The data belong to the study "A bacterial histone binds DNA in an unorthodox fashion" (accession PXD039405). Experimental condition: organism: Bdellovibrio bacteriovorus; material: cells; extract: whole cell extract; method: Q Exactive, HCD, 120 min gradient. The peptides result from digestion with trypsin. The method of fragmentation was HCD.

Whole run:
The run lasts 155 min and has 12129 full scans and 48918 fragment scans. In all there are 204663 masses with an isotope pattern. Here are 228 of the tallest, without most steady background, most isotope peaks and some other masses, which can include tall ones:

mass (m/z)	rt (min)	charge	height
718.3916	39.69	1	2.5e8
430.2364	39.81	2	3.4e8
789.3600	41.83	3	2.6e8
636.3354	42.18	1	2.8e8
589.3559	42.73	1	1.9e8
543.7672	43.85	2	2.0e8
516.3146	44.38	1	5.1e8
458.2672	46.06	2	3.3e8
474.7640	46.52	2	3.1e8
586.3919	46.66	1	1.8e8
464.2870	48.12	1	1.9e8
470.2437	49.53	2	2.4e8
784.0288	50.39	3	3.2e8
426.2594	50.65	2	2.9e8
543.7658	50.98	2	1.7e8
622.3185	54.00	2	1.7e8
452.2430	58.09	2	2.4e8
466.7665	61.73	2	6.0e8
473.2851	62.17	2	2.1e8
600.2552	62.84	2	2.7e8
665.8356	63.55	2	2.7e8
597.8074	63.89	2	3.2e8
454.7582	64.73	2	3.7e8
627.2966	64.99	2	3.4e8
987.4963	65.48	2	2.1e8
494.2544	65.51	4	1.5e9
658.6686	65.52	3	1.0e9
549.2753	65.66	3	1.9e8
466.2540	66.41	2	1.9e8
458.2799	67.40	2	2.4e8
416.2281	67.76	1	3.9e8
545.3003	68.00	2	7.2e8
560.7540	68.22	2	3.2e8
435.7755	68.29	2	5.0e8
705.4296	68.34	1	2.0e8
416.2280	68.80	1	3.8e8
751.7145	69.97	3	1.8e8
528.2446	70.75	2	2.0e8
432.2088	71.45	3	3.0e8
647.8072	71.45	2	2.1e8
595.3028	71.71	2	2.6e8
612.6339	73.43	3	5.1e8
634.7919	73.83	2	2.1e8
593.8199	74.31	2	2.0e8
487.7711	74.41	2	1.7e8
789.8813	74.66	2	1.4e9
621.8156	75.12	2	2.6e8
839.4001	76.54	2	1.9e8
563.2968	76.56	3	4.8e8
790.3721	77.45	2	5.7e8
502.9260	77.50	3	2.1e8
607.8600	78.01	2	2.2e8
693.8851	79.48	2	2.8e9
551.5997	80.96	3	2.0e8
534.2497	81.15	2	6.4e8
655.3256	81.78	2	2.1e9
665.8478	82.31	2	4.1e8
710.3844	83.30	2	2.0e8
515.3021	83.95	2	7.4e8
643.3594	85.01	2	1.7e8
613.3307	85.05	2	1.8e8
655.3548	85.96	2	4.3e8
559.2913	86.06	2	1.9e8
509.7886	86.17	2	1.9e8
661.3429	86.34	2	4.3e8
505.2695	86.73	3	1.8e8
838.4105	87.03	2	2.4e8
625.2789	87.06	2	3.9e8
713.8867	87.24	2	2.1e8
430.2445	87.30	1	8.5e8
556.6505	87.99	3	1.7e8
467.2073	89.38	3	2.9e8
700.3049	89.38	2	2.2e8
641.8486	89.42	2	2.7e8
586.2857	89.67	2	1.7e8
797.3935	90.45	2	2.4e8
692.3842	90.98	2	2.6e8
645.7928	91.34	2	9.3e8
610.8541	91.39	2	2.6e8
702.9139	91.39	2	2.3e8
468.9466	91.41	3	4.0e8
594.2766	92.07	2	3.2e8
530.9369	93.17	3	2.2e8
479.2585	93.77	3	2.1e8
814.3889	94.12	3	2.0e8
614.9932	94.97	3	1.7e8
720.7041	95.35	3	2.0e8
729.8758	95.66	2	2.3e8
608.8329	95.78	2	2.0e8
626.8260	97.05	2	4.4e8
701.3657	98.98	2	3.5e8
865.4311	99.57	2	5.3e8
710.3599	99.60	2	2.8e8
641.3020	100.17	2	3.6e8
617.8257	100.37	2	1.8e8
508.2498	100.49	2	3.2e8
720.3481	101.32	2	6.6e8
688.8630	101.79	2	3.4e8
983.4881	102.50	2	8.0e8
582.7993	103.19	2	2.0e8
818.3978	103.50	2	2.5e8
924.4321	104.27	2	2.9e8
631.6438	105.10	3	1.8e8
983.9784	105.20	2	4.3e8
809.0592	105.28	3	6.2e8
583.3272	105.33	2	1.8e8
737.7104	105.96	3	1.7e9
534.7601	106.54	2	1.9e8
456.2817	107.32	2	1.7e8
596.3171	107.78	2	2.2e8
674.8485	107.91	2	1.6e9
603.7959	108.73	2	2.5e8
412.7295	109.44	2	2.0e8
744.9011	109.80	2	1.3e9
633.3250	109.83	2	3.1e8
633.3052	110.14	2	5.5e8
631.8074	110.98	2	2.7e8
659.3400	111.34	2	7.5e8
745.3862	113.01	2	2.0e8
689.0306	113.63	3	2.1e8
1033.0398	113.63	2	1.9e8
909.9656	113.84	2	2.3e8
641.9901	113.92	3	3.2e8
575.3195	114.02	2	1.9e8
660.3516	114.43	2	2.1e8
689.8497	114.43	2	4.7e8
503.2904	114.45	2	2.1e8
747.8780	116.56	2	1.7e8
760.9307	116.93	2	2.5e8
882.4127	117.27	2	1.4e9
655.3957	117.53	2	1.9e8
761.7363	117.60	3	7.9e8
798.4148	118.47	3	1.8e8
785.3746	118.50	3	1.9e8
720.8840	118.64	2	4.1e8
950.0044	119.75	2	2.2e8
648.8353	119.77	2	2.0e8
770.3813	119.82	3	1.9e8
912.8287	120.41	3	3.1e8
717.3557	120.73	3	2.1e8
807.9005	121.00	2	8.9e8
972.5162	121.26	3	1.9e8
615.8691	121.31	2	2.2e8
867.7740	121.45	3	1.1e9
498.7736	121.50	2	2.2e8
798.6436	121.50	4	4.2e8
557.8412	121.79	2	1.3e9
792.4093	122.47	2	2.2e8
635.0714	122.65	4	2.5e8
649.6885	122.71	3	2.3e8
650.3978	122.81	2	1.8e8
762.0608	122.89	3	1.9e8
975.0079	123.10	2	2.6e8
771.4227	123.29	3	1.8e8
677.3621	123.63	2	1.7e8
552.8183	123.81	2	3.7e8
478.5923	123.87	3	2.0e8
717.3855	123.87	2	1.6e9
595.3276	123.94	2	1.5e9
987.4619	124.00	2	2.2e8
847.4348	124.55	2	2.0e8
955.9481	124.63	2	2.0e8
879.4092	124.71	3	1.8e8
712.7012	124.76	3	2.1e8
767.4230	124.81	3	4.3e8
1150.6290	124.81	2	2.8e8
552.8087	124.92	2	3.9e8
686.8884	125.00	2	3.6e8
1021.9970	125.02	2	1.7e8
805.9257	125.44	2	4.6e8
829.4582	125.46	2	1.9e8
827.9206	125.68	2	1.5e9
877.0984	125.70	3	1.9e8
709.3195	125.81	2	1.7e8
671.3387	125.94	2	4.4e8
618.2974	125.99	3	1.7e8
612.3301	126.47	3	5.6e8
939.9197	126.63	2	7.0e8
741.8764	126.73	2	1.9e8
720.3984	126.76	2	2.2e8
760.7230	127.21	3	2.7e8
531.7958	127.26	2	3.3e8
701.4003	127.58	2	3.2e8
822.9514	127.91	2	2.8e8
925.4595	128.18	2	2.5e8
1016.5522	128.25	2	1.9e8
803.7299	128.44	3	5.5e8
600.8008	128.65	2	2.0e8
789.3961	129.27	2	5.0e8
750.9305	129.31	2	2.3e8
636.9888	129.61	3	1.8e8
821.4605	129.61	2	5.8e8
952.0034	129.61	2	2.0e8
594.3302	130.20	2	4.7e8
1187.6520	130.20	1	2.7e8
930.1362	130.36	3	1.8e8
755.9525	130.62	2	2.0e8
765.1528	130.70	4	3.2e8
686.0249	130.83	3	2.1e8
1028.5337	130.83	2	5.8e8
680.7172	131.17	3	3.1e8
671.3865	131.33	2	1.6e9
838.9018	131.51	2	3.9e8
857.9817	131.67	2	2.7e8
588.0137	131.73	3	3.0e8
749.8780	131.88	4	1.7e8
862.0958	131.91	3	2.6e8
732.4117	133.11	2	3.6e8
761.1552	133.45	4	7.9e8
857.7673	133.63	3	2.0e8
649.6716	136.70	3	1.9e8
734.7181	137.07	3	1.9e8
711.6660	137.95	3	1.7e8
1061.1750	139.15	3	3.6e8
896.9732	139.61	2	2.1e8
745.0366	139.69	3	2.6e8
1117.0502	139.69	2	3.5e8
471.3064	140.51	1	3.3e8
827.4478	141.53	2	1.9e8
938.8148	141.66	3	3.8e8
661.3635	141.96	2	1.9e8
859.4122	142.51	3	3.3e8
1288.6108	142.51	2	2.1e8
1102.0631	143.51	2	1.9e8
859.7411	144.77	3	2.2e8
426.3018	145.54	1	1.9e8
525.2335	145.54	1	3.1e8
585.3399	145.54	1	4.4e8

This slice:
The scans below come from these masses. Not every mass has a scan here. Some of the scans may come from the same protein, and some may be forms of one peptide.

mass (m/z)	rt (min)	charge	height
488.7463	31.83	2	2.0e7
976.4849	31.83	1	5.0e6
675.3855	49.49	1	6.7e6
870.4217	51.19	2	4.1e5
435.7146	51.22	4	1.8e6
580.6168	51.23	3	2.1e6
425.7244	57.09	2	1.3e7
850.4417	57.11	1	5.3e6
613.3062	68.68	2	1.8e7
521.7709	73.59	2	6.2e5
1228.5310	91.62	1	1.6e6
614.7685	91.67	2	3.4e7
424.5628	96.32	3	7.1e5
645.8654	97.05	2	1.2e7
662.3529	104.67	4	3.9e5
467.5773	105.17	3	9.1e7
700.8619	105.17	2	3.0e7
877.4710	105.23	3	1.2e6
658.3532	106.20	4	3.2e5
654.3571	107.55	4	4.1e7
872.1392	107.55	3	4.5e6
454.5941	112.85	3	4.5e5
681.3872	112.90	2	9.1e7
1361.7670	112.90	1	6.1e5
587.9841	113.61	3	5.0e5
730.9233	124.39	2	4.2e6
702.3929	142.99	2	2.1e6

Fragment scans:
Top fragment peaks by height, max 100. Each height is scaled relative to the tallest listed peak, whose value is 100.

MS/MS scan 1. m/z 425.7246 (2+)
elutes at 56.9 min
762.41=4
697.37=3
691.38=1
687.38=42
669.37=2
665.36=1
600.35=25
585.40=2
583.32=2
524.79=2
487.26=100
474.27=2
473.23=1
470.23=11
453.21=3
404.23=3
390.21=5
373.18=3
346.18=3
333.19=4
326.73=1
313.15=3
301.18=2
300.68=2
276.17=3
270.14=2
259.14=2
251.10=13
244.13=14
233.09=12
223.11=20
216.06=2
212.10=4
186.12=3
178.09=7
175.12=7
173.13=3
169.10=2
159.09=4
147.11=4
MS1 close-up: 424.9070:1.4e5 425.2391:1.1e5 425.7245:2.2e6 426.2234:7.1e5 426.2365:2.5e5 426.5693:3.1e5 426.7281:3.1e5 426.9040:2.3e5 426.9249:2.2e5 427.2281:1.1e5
Sequence: YSLPNTR [near certain, 99%]
Protein: ATP-dependent Clp protease proteolytic subunit (clpP, Q6MH11)
Annotation: y1 at 175.12, y2 at 276.17, y3 at 390.21, y4 at 487.26, y4(2+) at 244.13, y5 at 600.35, y5(2+) at 300.68, y6 at 687.38, b2 at 251.10, y2-NH3 at 259.14, y3-NH3 at 373.18, y4-NH3 at 470.23, y5-NH3 at 583.32, y6-H2O at 669.37, b2-H2O at 233.09, b3-H2O at 346.18, a2 at 223.11, PN internal at 212.10, PNT internal at 313.15

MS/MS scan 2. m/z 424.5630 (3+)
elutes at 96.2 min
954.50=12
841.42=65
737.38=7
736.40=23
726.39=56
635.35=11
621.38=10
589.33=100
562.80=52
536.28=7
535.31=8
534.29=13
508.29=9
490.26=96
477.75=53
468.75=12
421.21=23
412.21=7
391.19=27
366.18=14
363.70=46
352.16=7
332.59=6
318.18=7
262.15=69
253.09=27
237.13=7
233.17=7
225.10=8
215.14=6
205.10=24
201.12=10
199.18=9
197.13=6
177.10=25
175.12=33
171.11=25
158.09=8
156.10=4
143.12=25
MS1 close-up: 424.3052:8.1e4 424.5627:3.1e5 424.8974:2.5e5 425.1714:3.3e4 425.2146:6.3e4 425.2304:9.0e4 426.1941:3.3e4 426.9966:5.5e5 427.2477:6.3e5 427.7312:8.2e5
Sequence: FGLLDHVVESR [likely, 70%]; FGLIDHVVESR [long shot, 25%]
Protein: ATP-dependent Clp protease proteolytic subunit (clpP, Q6MH11)
Annotation for the leading candidate: y1 at 175.12, y2 at 262.15, y3 at 391.19, y4 at 490.26, y5 at 589.33, y6 at 726.39, y6(2+) at 363.70, y7 at 841.42, y7(2+) at 421.21, y8 at 954.50, y8(2+) at 477.75, y9(2+) at 534.29, y10(2+) at 562.80, b2 at 205.10, b3 at 318.18, y1-NH3 at 158.09, y7-H2O(2+) at 412.21, y8-H2O(2+) at 468.75, a2 at 177.10, GL-CO internal at 143.12, GL internal at 171.11, DH-CO internal at 225.10, HV internal at 237.13, DH internal at 253.09, DHV internal at 352.16, LDH internal at 366.18

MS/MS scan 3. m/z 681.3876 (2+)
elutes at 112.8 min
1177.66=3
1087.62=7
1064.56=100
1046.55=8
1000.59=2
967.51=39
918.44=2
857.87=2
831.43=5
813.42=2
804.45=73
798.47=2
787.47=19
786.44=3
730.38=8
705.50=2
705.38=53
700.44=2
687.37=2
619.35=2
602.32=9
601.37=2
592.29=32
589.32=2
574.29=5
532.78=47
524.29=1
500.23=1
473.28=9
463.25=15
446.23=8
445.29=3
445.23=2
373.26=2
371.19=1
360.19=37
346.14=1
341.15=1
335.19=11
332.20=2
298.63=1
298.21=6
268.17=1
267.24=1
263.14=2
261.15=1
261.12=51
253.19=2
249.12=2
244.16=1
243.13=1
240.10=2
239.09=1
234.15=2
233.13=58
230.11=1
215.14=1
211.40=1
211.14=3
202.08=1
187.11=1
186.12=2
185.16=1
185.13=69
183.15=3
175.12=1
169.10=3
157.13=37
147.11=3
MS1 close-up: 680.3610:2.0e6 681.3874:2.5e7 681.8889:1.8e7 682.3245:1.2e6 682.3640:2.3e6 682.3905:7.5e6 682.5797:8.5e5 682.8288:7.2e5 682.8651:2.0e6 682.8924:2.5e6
Sequence: ALIPYVIEQTSK [near certain, 99%]
Protein: ATP-dependent Clp protease proteolytic subunit (clpP, Q6MH11)
Annotation: y1 at 147.11, y3 at 335.19, y4 at 463.25, y5 at 592.29, y6 at 705.38, y7 at 804.45, y8 at 967.51, y9 at 1064.56, y9(2+) at 532.78, y10 at 1177.66, y10(2+) at 589.32, b2 at 185.13, b3 at 298.21, y4-NH3 at 446.23, y5-H2O at 574.29, y6-H2O at 687.37, y7-H2O at 786.44, y9-H2O at 1046.55, a2 at 157.13, IP-CO internal at 183.15, IP internal at 211.14, IE-CO internal at 215.14, QT internal at 230.11, PY-CO internal at 233.13, IE internal at 243.13, PY internal at 261.12, YV internal at 263.14, PYV internal at 360.19, IEQ internal at 371.19, IPYV internal at 473.28, PYVIE internal at 602.32, PYVIEQ internal at 730.38
Further peaks fit a co-eluting peptide: EFSNVSVIDVVR, charge 2, m/z 682.36; its peaks: y1 at 175.12, y3 at 373.26, y5 at 601.37, y6 at 700.44, y7 at 787.47

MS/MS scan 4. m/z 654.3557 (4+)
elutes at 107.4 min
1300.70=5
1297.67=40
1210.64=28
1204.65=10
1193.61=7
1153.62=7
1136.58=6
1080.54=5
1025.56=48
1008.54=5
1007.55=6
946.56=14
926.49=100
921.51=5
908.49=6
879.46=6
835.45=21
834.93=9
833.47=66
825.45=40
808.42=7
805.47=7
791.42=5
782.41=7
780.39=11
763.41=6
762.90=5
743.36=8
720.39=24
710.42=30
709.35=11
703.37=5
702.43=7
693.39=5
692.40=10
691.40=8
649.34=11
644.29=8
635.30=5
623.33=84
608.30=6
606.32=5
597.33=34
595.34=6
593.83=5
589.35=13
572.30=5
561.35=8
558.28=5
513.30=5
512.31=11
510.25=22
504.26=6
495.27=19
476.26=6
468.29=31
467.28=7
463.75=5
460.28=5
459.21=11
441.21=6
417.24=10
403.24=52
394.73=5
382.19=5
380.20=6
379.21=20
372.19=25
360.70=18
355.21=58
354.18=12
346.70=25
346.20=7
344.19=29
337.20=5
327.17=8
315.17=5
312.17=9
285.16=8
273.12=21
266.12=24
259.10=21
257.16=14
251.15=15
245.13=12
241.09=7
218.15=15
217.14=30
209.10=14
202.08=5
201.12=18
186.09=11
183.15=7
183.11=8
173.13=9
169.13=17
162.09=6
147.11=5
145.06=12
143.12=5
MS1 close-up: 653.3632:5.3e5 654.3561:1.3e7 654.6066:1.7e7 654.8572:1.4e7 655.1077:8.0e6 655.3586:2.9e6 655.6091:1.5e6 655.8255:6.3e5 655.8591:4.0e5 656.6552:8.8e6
Sequence: IMIHQPLLSGGGLSGQVTDIEIHAK [near certain, 99%]
Protein: ATP-dependent Clp protease proteolytic subunit (clpP, Q6MH11)
Annotation: y1 at 147.11, y2 at 218.15, y3 at 355.21, y4 at 468.29, y5 at 597.33, y6 at 710.42, y7 at 825.45, y8 at 926.49, y8(2+) at 463.75, y9 at 1025.56, y10 at 1153.62, y11 at 1210.64, y12 at 1297.67, y12(2+) at 649.34, y15(2+) at 762.90, y16(2+) at 791.42, y17(2+) at 834.93, b2 at 245.13, b4 at 495.27, b5 at 623.33, b5(2+) at 312.17, b6 at 720.39, b6(2+) at 360.70, b7 at 833.47, b7(2+) at 417.24, b8 at 946.56, b12 at 1204.65, y2-NH3 at 201.12, y3-H2O at 337.20, y6-NH3 at 693.39, y7-NH3 at 808.42, y8-H2O at 908.49, y9-H2O at 1007.55, y9-NH3 at 1008.54, y10-NH3 at 1136.58, y11-NH3 at 1193.61, y16-H2O(2+) at 782.41, b12-H2O(2+) at 593.83, b13-NH3 at 1300.70, a2 at 217.14, a4 at 467.28, a5 at 595.34, a7 at 805.47, SG internal at 145.06, GQ internal at 186.09, SGG internal at 202.08, HA internal at 209.10, IH internal at 251.15, SGGG internal at 259.10, HQ internal at 266.12, SGQ internal at 273.12, GQV internal at 285.16, LSGG internal at 315.17, SGQV internal at 372.19, IHQ internal at 379.21, MIH internal at 382.19, IHQP internal at 476.26, MIHQ internal at 510.25, y15(2+) M+1 at 763.41

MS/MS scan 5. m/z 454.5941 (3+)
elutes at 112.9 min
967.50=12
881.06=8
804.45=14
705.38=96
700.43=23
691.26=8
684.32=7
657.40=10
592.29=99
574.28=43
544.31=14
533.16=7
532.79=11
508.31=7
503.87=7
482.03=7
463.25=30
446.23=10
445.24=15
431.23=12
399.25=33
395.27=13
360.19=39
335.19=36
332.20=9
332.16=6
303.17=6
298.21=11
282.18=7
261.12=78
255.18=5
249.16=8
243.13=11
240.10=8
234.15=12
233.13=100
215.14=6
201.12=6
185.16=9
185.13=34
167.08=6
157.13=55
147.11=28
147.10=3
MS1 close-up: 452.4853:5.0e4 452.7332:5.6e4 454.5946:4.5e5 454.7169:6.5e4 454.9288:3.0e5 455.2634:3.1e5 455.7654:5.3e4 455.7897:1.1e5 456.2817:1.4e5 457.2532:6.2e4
The same neutral mass as scan 3, at another charge and at about the same time. The peaks in common include scan 3's y1, y3, y4, y5, y6, y7, y8 and y9(2+).
Sequence: ALIPYVIEQTSK [near certain, 99%]
Protein: ATP-dependent Clp protease proteolytic subunit (clpP, Q6MH11)
Annotation: y1 at 147.11, y2 at 234.15, y3 at 335.19, y4 at 463.25, y5 at 592.29, y6 at 705.38, y7 at 804.45, y8 at 967.50, y9(2+) at 532.79, b2 at 185.13, b3 at 298.21, b4 at 395.27, b6 at 657.40, y4-H2O at 445.24, y4-NH3 at 446.23, y5-H2O at 574.28, a2 at 157.13, IE-CO internal at 215.14, PY-CO internal at 233.13, IE internal at 243.13, PY internal at 261.12, PYV internal at 360.19

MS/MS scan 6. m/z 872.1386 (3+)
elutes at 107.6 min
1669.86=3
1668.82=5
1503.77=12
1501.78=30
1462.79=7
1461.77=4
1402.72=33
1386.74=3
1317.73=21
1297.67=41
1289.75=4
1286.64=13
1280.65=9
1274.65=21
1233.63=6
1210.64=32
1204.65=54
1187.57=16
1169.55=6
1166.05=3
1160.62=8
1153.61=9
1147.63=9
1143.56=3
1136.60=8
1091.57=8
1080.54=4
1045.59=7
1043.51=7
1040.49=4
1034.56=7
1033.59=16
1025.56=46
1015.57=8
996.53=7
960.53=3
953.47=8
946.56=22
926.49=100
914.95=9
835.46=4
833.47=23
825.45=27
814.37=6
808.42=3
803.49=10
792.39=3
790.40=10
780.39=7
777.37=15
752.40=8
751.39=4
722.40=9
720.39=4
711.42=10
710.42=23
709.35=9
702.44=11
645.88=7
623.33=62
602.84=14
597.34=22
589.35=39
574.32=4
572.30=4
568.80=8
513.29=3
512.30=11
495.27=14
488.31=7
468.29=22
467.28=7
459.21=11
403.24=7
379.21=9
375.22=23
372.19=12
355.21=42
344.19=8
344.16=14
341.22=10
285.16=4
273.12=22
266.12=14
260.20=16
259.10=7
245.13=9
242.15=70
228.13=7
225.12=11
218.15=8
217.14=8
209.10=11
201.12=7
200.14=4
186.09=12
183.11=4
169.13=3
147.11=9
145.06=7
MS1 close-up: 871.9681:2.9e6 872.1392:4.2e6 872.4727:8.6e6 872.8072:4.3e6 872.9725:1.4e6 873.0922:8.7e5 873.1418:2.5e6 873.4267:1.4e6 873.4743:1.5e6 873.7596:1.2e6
The same neutral mass as scan 4, at another charge and at about the same time. Shared peaks include that scan's y5, y6, y7, y8, y9, y10, y11 and y12.
Sequence: IMIHQPLLSGGGLSGQVTDIEIHAK [near certain, 99%]
Protein: ATP-dependent Clp protease proteolytic subunit (clpP, Q6MH11)
Annotation: y1 at 147.11, y2 at 218.15, y3 at 355.21, y4 at 468.29, y5 at 597.34, y6 at 710.42, y7 at 825.45, y8 at 926.49, y9 at 1025.56, y10 at 1153.61, y11 at 1210.64, y12 at 1297.67, y20(2+) at 996.53, b2 at 245.13, b4 at 495.27, b5 at 623.33, b6 at 720.39, b7 at 833.47, b8 at 946.56, b9 at 1033.59, b11 at 1147.63, b11(2+) at 574.32, b12 at 1204.65, b12(2+) at 602.84, b13 at 1317.73, b15 at 1461.77, y2-H2O at 200.14, y2-NH3 at 201.12, y7-NH3 at 808.42, y10-NH3 at 1136.60, y10-NH3(2+) at 568.80, y12-NH3 at 1280.65, b9-H2O at 1015.57, b14-H2O at 1386.74, b15-H2O(2+) at 722.40, a2 at 217.14, a4 at 467.28, SG internal at 145.06, GQ internal at 186.09, HA internal at 209.10, QV internal at 228.13, SGGG internal at 259.10, HQ internal at 266.12, SGQ internal at 273.12, GQV internal at 285.16, SGQV internal at 372.19, IHQ internal at 379.21

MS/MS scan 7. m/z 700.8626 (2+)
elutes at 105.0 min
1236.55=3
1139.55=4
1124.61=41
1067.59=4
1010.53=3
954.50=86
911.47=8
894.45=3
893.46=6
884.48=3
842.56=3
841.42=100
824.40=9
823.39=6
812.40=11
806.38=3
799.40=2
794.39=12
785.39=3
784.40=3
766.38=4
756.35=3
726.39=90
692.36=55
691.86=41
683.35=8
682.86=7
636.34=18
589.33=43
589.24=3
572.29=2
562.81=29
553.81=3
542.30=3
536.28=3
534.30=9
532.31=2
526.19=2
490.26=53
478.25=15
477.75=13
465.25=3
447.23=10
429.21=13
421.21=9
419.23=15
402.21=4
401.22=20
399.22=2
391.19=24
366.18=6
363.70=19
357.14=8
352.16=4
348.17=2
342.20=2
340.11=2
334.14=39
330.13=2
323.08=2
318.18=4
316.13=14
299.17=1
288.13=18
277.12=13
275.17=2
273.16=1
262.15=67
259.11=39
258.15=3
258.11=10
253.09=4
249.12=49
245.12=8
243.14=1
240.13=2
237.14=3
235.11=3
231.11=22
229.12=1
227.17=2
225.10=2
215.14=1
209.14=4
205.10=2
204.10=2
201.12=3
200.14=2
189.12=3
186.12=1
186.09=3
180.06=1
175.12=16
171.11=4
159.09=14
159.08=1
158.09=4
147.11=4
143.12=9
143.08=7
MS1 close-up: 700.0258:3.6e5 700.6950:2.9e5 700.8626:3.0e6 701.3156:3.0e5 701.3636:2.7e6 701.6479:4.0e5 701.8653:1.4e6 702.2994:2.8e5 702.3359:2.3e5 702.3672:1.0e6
Sequence: EFGLLDHVVESR [likely, 70%]; EFGLIDHVVESR [long shot, 25%]
Protein: ATP-dependent Clp protease proteolytic subunit (clpP, Q6MH11)
Annotation for the leading candidate: y1 at 175.12, y2 at 262.15, y3 at 391.19, y4 at 490.26, y5 at 589.33, y6 at 726.39, y6(2+) at 363.70, y7 at 841.42, y7(2+) at 421.21, y8 at 954.50, y8(2+) at 477.75, y9 at 1067.59, y9(2+) at 534.30, y10 at 1124.61, y10(2+) at 562.81, y11(2+) at 636.34, b2 at 277.12, b3 at 334.14, b4 at 447.23, b7 at 812.40, b8 at 911.47, b9 at 1010.53, y1-NH3 at 158.09, y2-NH3 at 245.12, y7-NH3 at 824.40, y10-H2O(2+) at 553.81, b2-H2O at 259.11, b3-H2O at 316.13, b4-H2O at 429.21, b5-H2O at 542.30, b7-H2O at 794.39, b8-H2O at 893.46, a2 at 249.12, a4 at 419.23, a7 at 784.40, precursor-H2O(2+) at 691.86, GL-CO internal at 143.12, GL internal at 171.11, LD-CO internal at 201.12, FG internal at 205.10, HV-CO internal at 209.14, DH-CO internal at 225.10, LL internal at 227.17, LD internal at 229.12, HV internal at 237.14, DH internal at 253.09, FGL internal at 318.18, LLD internal at 342.20, DHV internal at 352.16, LDH internal at 366.18, LDHV internal at 465.25, y8(2+) M+1 at 478.25, precursor-H2O(2+) M+1 at 692.36

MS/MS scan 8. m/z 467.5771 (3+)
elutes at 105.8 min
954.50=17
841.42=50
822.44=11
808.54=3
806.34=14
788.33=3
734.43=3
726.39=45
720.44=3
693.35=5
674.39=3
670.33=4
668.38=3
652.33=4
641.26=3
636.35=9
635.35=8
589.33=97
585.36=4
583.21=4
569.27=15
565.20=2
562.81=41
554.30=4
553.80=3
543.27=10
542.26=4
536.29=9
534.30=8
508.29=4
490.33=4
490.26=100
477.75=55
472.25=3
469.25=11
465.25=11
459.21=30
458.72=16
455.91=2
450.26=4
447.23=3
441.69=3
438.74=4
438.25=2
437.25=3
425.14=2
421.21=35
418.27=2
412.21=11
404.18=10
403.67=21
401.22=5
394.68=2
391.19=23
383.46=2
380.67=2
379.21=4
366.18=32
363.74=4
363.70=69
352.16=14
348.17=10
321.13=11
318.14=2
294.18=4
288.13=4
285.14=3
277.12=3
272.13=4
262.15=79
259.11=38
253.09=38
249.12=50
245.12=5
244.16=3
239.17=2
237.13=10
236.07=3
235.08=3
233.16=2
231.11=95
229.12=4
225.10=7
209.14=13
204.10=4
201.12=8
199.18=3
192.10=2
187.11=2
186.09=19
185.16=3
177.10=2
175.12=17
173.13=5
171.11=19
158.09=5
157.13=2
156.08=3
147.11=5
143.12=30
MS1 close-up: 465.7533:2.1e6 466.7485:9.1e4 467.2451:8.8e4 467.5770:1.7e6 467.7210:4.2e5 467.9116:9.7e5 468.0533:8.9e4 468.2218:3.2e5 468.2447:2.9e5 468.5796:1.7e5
Sequence: EFGLLDHVVESR [likely, 70%]; EFGLIDHVVESR [long shot, 25%]
Protein: ATP-dependent Clp protease proteolytic subunit (clpP, Q6MH11)
Annotation for the leading candidate: y1 at 175.12, y2 at 262.15, y3 at 391.19, y4 at 490.26, y5 at 589.33, y6 at 726.39, y6(2+) at 363.70, y7 at 841.42, y7(2+) at 421.21, y8 at 954.50, y8(2+) at 477.75, y9(2+) at 534.30, y10(2+) at 562.81, b2 at 277.12, y1-NH3 at 158.09, y2-NH3 at 245.12, y4-H2O at 472.25, y7-H2O(2+) at 412.21, y10-H2O(2+) at 553.80, b2-H2O at 259.11, a2 at 249.12, GL-CO internal at 143.12, GL internal at 171.11, LD-CO internal at 201.12, HV-CO internal at 209.14, DH-CO internal at 225.10, LD internal at 229.12, HV internal at 237.13, DH internal at 253.09, DHV internal at 352.16, LDH internal at 366.18, LDHV internal at 465.25, y10-H2O(2+) M+1 at 554.30

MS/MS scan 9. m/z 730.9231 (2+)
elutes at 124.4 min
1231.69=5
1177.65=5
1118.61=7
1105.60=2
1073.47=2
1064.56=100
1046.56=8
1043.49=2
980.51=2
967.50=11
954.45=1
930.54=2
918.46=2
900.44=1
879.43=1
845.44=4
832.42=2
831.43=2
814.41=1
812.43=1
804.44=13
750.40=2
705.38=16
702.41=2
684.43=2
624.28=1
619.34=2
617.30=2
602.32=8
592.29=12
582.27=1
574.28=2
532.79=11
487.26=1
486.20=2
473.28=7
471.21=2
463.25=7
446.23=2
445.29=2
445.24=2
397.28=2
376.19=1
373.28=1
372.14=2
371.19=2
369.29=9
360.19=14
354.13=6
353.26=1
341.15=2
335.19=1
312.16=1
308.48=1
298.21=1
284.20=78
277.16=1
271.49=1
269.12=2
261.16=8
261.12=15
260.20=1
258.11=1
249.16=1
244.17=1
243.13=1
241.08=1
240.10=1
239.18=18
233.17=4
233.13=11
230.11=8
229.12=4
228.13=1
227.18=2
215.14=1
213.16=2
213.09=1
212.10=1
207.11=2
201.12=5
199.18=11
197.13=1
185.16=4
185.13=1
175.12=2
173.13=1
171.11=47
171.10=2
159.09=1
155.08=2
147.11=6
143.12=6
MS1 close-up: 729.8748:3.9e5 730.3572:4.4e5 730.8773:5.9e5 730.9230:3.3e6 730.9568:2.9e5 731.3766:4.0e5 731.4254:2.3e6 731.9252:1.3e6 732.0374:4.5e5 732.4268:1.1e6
Compared with scan 3, this peptide measures about 99.07 Da heavier. The peaks in common include that scan's y4, y5, y6, y7, y8, y9, y9(2+) and y10. Shifted by that mass: scan 3's b2 to 284.20 (b3 here), b3 to 397.28 (b4 here).
Sequence: VALIPYVIEQTSK [near certain, 99%]
Protein: ATP-dependent Clp protease proteolytic subunit (clpP, Q6MH11)
Annotation: y1 at 147.11, y3 at 335.19, y4 at 463.25, y5 at 592.29, y6 at 705.38, y7 at 804.44, y8 at 967.50, y9 at 1064.56, y9(2+) at 532.79, y10 at 1177.65, b2 at 171.11, b3 at 284.20, b4 at 397.28, y4-H2O at 445.24, y4-NH3 at 446.23, y5-H2O at 574.28, y9-H2O at 1046.56, a2 at 143.12, a4 at 369.29, AL internal at 185.13, VI-CO internal at 185.16, LI-CO internal at 199.18, QT-H2O internal at 212.10, VI internal at 213.16, IE-CO internal at 215.14, LI internal at 227.18, QT internal at 230.11, PY-CO internal at 233.13, EQ-H2O internal at 240.10, IE internal at 243.13, EQ internal at 258.11, PY internal at 261.12, ALI internal at 298.21, PYV internal at 360.19, IEQ internal at 371.19, IPYV internal at 473.28, PYVIE internal at 602.32

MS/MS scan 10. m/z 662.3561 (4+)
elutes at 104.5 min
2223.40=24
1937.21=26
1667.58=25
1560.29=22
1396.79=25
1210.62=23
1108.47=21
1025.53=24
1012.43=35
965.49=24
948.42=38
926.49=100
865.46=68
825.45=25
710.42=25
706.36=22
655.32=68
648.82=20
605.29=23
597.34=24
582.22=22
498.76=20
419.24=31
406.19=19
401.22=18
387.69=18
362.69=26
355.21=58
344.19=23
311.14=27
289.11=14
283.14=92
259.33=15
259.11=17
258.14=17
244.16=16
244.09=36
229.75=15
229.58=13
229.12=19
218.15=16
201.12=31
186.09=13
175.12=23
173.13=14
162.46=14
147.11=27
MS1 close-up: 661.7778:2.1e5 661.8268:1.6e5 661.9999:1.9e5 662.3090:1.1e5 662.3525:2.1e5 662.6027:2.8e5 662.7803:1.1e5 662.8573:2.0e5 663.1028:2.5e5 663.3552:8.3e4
Sequence: IM[Oxidation]IH[Oxidation]QPLLSGGGLSGQVTDIEIHAK [long shot, 35%]
Protein: ATP-dependent Clp protease proteolytic subunit (clpP, Q6MH11), if the peptide is right
Annotation: y1 at 147.11, y2 at 218.15, y3 at 355.21, y5 at 597.34, y6 at 710.42, y7 at 825.45, y8 at 926.49, y11 at 1210.62, b5 at 655.32, b7 at 865.46, b20(2+) at 1025.53, y2-NH3 at 201.12, LSG internal at 258.14, SGGG internal at 259.11

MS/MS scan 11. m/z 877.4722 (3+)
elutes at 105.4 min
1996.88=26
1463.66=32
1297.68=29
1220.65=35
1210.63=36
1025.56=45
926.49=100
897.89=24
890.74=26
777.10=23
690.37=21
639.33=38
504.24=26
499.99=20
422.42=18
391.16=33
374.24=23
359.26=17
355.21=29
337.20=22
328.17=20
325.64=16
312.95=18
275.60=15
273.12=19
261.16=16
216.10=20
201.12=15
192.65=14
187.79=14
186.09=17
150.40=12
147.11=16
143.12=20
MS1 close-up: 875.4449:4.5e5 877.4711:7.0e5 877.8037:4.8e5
Relative to scan 6, this peptide measures about 16.00 Da heavier. Recurring here: that scan's y1, y3, y8, y9, y11 and y12. Shifted by that mass: that scan's b5 to 639.33, b12 to 1220.65.
Sequence: IM[Oxidation]IHQPLLSGGGLSGQVTDIEIHAK [very likely, 90%]
Protein: ATP-dependent Clp protease proteolytic subunit (clpP, Q6MH11)
Annotation: y1 at 147.11, y3 at 355.21, y8 at 926.49, y9 at 1025.56, y11 at 1210.63, y12 at 1297.68, b5 at 639.33, b12 at 1220.65, y2-NH3 at 201.12, y3-H2O at 337.20, GQ internal at 186.09, SGQ internal at 273.12

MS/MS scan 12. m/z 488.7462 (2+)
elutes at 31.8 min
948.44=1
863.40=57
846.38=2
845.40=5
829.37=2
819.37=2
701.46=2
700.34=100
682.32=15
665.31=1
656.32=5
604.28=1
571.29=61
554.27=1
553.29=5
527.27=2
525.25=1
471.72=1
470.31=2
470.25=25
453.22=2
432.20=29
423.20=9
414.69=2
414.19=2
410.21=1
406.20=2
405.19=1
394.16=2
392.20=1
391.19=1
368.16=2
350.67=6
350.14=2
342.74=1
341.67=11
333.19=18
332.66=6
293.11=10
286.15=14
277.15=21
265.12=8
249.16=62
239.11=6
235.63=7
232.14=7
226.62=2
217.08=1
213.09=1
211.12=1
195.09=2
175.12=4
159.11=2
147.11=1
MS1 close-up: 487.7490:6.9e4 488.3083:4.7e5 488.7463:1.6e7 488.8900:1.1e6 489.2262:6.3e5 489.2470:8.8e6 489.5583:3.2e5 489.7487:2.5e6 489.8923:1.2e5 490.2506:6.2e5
Sequence: IYETHTGR [near certain, 99%]
Protein: ATP-dependent Clp protease proteolytic subunit (clpP, Q6MH11)
Annotation: y1 at 175.12, y2 at 232.14, y3 at 333.19, y4 at 470.25, y4(2+) at 235.63, y5 at 571.29, y5(2+) at 286.15, y6 at 700.34, y6(2+) at 350.67, y7 at 863.40, y7(2+) at 432.20, b2 at 277.15, b3 at 406.20, y4-NH3 at 453.22, y4-H2O(2+) at 226.62, y5-H2O at 553.29, y5-NH3 at 554.27, y6-H2O at 682.32, y6-H2O(2+) at 341.67, y7-H2O(2+) at 423.20, a2 at 249.16, TH-CO internal at 211.12, TH internal at 239.11, YE-CO internal at 265.12, YE internal at 293.11, ETH-H2O internal at 350.14, ETH internal at 368.16, YET internal at 394.16

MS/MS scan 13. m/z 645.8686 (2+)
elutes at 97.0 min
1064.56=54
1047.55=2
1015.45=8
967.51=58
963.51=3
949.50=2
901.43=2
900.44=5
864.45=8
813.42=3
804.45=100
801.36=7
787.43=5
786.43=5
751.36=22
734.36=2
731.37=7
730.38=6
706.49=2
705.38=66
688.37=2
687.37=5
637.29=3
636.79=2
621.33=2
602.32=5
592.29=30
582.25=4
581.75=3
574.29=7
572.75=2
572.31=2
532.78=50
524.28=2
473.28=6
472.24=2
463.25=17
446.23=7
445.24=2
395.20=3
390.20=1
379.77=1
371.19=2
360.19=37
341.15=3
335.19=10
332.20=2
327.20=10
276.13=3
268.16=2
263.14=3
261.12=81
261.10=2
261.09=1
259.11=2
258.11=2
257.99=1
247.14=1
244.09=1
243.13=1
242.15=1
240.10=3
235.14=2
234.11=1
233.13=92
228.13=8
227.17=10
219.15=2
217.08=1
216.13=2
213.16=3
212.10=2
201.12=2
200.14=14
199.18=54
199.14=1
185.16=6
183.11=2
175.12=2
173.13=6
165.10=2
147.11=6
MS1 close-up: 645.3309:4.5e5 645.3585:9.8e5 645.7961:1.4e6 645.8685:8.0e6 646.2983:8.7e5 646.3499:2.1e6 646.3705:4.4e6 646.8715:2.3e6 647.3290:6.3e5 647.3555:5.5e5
Compared with scan 5, the neutral mass is about 71.04 Da lighter. Recurring here: that scan's y1, y3, y4, y5, y6, y7, y8 and y9(2+). Moved by the same mass: that scan's b3 to 227.17 (b2 here).
Sequence: LIPYVIEQTSK [near certain, 99%]
Protein: ATP-dependent Clp protease proteolytic subunit (clpP, Q6MH11)
Annotation: y1 at 147.11, y3 at 335.19, y4 at 463.25, y5 at 592.29, y6 at 705.38, y7 at 804.45, y8 at 967.51, y9 at 1064.56, y9(2+) at 532.78, b2 at 227.17, y2-H2O at 216.13, y4-H2O at 445.24, y4-NH3 at 446.23, y5-H2O at 574.29, y6-H2O at 687.37, y7-H2O at 786.43, y8-H2O at 949.50, a2 at 199.18, VI-CO internal at 185.16, VI internal at 213.16, PY-CO internal at 233.13, YV-CO internal at 235.14, EQ-H2O internal at 240.10, IE internal at 243.13, EQ internal at 258.11, PY internal at 261.12, YV internal at 263.14, PYV internal at 360.19, IEQ internal at 371.19, IEQT internal at 472.24, IPYV internal at 473.28, PYVIE internal at 602.32, PYVIEQ internal at 730.38

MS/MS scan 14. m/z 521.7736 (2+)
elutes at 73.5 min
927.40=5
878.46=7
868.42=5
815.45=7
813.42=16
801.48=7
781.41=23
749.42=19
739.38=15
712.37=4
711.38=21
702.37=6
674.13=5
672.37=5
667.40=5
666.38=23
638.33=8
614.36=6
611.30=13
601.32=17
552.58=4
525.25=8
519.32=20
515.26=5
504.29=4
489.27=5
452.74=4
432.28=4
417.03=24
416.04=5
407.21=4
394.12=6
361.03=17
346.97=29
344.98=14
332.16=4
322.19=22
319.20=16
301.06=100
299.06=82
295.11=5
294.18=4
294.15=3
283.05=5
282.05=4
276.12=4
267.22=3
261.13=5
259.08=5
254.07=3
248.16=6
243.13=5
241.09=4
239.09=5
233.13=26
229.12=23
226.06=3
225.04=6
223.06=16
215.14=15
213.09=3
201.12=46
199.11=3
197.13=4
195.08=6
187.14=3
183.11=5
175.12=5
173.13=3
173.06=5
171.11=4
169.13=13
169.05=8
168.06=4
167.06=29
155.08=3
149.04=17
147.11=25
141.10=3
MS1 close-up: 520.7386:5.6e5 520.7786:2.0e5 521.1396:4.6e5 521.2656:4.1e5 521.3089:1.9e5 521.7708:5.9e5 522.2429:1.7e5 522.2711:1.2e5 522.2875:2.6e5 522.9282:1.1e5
Sequence: unassigned

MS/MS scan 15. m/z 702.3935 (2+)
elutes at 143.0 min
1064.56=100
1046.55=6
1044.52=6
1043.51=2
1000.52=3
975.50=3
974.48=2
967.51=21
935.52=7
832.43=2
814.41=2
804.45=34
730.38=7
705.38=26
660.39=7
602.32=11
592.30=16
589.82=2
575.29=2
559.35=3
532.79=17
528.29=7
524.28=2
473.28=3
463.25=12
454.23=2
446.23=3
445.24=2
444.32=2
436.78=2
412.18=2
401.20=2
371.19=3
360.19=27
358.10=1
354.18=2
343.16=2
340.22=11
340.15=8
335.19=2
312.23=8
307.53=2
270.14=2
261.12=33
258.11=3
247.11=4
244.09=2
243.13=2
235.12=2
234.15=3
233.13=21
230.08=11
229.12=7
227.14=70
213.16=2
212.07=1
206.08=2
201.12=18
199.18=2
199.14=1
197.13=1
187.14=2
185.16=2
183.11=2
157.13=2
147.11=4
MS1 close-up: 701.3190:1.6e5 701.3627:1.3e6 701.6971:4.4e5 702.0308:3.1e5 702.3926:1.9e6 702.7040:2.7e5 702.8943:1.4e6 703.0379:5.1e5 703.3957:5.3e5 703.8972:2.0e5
Relative to scan 3, the neutral mass is about 42.01 Da heavier. The peaks in common include that scan's y3, y4, y5, y6, y7, y8, y9 and y9(2+). Moved by the same mass: scan 3's b2 to 227.14, b3 to 340.22.
Sequence: [Acetyl]-ALIPYVIEQTSK [near certain, 99%]
Protein: ATP-dependent Clp protease proteolytic subunit (clpP, Q6MH11)
Annotation: y1 at 147.11, y2 at 234.15, y3 at 335.19, y4 at 463.25, y5 at 592.30, y6 at 705.38, y7 at 804.45, y8 at 967.51, y9 at 1064.56, y9(2+) at 532.79, b2 at 227.14, b3 at 340.22, y4-H2O at 445.24, y4-NH3 at 446.23, y9-H2O at 1046.55, a2 at 199.14, a3 at 312.23, PY-CO internal at 233.13, IE internal at 243.13, EQ internal at 258.11, PY internal at 261.12, PYV internal at 360.19, IEQ internal at 371.19, IPYV internal at 473.28, PYVIE internal at 602.32, PYVIEQ internal at 730.38

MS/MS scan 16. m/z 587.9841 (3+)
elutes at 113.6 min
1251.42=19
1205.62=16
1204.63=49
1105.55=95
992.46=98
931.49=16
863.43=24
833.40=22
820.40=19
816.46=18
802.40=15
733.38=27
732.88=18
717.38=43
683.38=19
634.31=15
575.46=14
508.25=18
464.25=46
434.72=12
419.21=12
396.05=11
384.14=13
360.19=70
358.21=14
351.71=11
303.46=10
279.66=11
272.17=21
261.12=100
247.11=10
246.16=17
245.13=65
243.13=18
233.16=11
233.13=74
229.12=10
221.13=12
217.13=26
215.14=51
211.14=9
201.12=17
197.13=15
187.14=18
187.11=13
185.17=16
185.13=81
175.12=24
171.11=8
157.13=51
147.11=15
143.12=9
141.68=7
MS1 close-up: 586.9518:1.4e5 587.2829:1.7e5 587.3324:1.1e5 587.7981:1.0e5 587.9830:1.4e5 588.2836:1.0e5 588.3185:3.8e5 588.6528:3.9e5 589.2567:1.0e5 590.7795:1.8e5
Relative to scan 3, the neutral mass is about 400.17 Da heavier. Shared peaks include scan 3's b2. Shifted by that mass, divided by the ion's charge: scan 3's y4 to 863.43 (y7 here), y5 to 992.46 (y8 here), y6 to 1105.55 (y9 here), y7 to 1204.63 (y10 here), y9(2+) to 732.88 (y12(2+) here).
Sequence: ALIPYVIEQTSK[Carboxymethyl]GER [likely, 70%]
Protein: ATP-dependent Clp protease proteolytic subunit (clpP, Q6MH11), if the peptide is right
Annotation: y1 at 175.12, y5 at 634.31, y7 at 863.43, y8 at 992.46, y9 at 1105.55, y10 at 1204.63, y12(2+) at 732.88, b2 at 185.13, a2 at 157.13, PYV internal at 360.19, y12(2+) M+1 at 733.38

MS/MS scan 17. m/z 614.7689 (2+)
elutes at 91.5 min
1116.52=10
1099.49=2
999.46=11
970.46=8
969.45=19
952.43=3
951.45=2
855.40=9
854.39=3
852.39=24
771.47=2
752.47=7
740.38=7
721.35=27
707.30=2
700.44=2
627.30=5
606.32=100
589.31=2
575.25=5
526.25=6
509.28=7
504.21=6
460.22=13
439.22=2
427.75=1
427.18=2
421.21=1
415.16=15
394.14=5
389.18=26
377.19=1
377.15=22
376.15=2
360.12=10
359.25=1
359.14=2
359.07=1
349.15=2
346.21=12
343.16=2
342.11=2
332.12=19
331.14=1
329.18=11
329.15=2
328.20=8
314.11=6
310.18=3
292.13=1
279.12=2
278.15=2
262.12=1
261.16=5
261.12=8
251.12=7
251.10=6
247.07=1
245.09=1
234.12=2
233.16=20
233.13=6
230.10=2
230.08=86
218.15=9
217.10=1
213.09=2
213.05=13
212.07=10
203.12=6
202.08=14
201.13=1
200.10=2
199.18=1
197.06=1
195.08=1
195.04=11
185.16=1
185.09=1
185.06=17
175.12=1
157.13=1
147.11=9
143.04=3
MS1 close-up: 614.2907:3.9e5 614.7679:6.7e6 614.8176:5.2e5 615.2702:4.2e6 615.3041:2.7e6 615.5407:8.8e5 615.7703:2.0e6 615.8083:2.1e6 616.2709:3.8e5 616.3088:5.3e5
Sequence: DNFMDPYQAK [near certain, 99%]
Protein: ATP-dependent Clp protease proteolytic subunit (clpP, Q6MH11)
Annotation: y1 at 147.11, y2 at 218.15, y3 at 346.21, y4 at 509.28, y5 at 606.32, y6 at 721.35, y7 at 852.39, y8 at 999.46, b2 at 230.08, b3 at 377.15, y2-NH3 at 201.13, y3-H2O at 328.20, y3-NH3 at 329.18, b2-H2O at 212.07, b2-NH3 at 213.05, b3-H2O at 359.14, b3-NH3 at 360.12, a2 at 202.08, a3 at 349.15, DP-CO internal at 185.09, QA internal at 200.10, DP internal at 213.09, PY-CO internal at 233.13, NF-CO internal at 234.12, FM-CO internal at 251.12, PY internal at 261.12, NF internal at 262.12, FM internal at 279.12, YQ internal at 292.13, DPY internal at 376.15, PYQ internal at 389.18, FMD internal at 394.14, PYQA internal at 460.22, DPYQ internal at 504.21

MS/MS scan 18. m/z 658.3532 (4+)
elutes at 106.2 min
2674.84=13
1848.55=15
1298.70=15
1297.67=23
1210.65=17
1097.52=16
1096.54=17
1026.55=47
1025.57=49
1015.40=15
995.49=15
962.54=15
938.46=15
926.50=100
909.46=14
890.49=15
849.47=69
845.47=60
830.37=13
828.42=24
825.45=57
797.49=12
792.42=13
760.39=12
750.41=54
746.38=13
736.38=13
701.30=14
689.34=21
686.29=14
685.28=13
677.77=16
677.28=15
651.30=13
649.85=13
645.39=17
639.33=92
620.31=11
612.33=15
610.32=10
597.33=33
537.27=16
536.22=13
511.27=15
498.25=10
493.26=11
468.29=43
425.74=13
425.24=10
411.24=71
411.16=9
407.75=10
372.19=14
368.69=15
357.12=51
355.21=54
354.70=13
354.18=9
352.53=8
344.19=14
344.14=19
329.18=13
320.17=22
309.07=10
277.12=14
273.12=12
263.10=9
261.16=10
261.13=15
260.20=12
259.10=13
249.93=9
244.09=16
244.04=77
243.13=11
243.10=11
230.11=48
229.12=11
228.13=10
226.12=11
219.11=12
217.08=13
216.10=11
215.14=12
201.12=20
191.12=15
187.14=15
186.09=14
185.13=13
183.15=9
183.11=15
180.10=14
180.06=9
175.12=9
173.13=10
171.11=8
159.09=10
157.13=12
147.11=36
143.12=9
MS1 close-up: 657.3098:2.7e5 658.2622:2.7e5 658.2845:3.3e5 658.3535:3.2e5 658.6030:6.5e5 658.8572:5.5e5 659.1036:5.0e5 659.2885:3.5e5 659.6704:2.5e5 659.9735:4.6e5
The same neutral mass as scan 11, at another charge. Recurring here: scan 11's b5, y1, y3, y8, y9, y11 and y12.
Sequence: IM[Oxidation]IHQPLLSGGGLSGQVTDIEIHAK [near certain, 99%]
Protein: ATP-dependent Clp protease proteolytic subunit (clpP, Q6MH11)
Annotation: y1 at 147.11, y3 at 355.21, y4 at 468.29, y5 at 597.33, y7 at 825.45, y8 at 926.50, y9 at 1025.57, y11 at 1210.65, y12 at 1297.67, b2 at 261.13, b4 at 511.27, b5 at 639.33, b5(2+) at 320.17, b6 at 736.38, b6(2+) at 368.69, b7 at 849.47, b7(2+) at 425.24, b8 at 962.54, y2-NH3 at 201.12, y8-NH3 at 909.46, b4-H2O at 493.26, GGL internal at 228.13, SGGG internal at 259.10, SGQ internal at 273.12, QVT internal at 329.18, SGQV internal at 372.19

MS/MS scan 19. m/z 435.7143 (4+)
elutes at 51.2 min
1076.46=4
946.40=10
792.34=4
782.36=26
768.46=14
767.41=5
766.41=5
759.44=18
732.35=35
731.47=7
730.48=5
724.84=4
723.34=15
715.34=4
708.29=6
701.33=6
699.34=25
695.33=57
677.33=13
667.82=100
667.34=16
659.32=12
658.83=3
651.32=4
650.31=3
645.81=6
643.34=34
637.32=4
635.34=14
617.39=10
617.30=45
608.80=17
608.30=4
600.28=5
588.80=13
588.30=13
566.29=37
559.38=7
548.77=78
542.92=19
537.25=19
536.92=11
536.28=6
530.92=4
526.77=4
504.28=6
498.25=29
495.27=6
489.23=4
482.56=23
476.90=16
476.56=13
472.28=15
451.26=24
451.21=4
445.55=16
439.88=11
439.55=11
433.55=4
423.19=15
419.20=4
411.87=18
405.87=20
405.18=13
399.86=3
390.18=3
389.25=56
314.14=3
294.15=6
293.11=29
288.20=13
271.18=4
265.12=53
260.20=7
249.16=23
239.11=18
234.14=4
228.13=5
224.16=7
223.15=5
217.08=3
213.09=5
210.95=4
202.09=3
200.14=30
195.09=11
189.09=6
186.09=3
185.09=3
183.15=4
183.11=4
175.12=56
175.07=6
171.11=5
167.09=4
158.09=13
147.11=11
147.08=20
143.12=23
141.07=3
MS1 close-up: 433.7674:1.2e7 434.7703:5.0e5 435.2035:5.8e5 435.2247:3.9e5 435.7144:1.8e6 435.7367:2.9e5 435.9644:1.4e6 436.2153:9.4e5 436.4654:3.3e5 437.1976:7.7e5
Compared with scan 12, this peptide measures about 763.35 Da heavier. The peaks in common include scan 12's y1. Shifted by that mass, divided by the ion's charge: scan 12's y4(2+) to 617.30 (y10(2+) here), y5(2+) to 667.82 (y11(2+) here), y6(2+) to 732.35 (y12(2+) here).
Sequence: IYETHTGRDYDTLR [near certain, 99%]
Protein: ATP-dependent Clp protease proteolytic subunit (clpP, Q6MH11)
Annotation: y1 at 175.12, y2 at 288.20, y3 at 389.25, y4 at 504.28, y5 at 667.34, y6 at 782.36, y8(2+) at 498.25, y9(2+) at 548.77, y10(2+) at 617.30, y10(3+) at 411.87, y11(2+) at 667.82, y11(3+) at 445.55, y12(2+) at 732.35, y13(3+) at 542.92, b9(2+) at 537.25, y1-NH3 at 158.09, y2-NH3 at 271.18, y5-NH3 at 650.31, y10-H2O(2+) at 608.30, y10-NH3(2+) at 608.80, y11-H2O(2+) at 658.83, y11-NH3(2+) at 659.32, y12-H2O(2+) at 723.34, b4-H2O at 489.23, a2 at 249.16, DT-CO internal at 189.09, DT internal at 217.08, TH internal at 239.11, YE-CO internal at 265.12, YE internal at 293.11

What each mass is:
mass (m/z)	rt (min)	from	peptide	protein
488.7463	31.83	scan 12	IYETHTGR	clpP
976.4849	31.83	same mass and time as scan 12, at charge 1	IYETHTGR	clpP
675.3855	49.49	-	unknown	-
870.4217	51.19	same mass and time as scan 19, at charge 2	IYETHTGRDYDTLR	clpP
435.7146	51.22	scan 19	IYETHTGRDYDTLR	clpP
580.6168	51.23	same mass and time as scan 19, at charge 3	IYETHTGRDYDTLR	clpP
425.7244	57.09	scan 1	YSLPNTR	clpP
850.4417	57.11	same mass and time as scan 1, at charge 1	YSLPNTR	clpP
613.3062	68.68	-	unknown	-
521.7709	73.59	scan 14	unknown	-
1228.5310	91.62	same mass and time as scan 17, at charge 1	DNFMDPYQAK	clpP
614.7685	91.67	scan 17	DNFMDPYQAK	clpP
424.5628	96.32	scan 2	FGLLDHVVESR (I or L uncertain)	clpP
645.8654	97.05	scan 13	LIPYVIEQTSK	clpP
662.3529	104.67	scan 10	IM[Oxidation]IH[Oxidation]QPLLSGGGLSGQVTDIEIHAK (only a guess)	clpP, if the peptide is right
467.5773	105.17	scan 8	EFGLLDHVVESR (I or L uncertain)	clpP
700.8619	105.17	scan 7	EFGLLDHVVESR (I or L uncertain)	clpP
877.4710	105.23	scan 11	IM[Oxidation]IHQPLLSGGGLSGQVTDIEIHAK	clpP
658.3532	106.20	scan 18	IM[Oxidation]IHQPLLSGGGLSGQVTDIEIHAK	clpP
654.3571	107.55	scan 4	IMIHQPLLSGGGLSGQVTDIEIHAK	clpP
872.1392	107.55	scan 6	IMIHQPLLSGGGLSGQVTDIEIHAK	clpP
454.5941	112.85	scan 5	ALIPYVIEQTSK	clpP
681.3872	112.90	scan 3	ALIPYVIEQTSK	clpP
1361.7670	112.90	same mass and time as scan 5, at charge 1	ALIPYVIEQTSK	clpP
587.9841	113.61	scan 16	ALIPYVIEQTSK[Carboxymethyl]GER (uncertain)	clpP, if the peptide is right
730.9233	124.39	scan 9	VALIPYVIEQTSK	clpP
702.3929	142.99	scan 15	[Acetyl]-ALIPYVIEQTSK	clpP

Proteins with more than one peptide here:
- Scans 1, 2, 3, 4, 5, 6, 7, 8, 9, 11, 12, 13, 15, 17, 18 and 19: 10 peptides of ATP-dependent Clp protease proteolytic subunit (clpP, Q6MH11). These scans cover residues 12-24, 124-155, 167-180 and 186-207 of its 212 residues. Scans 10 and 16 may belong here too.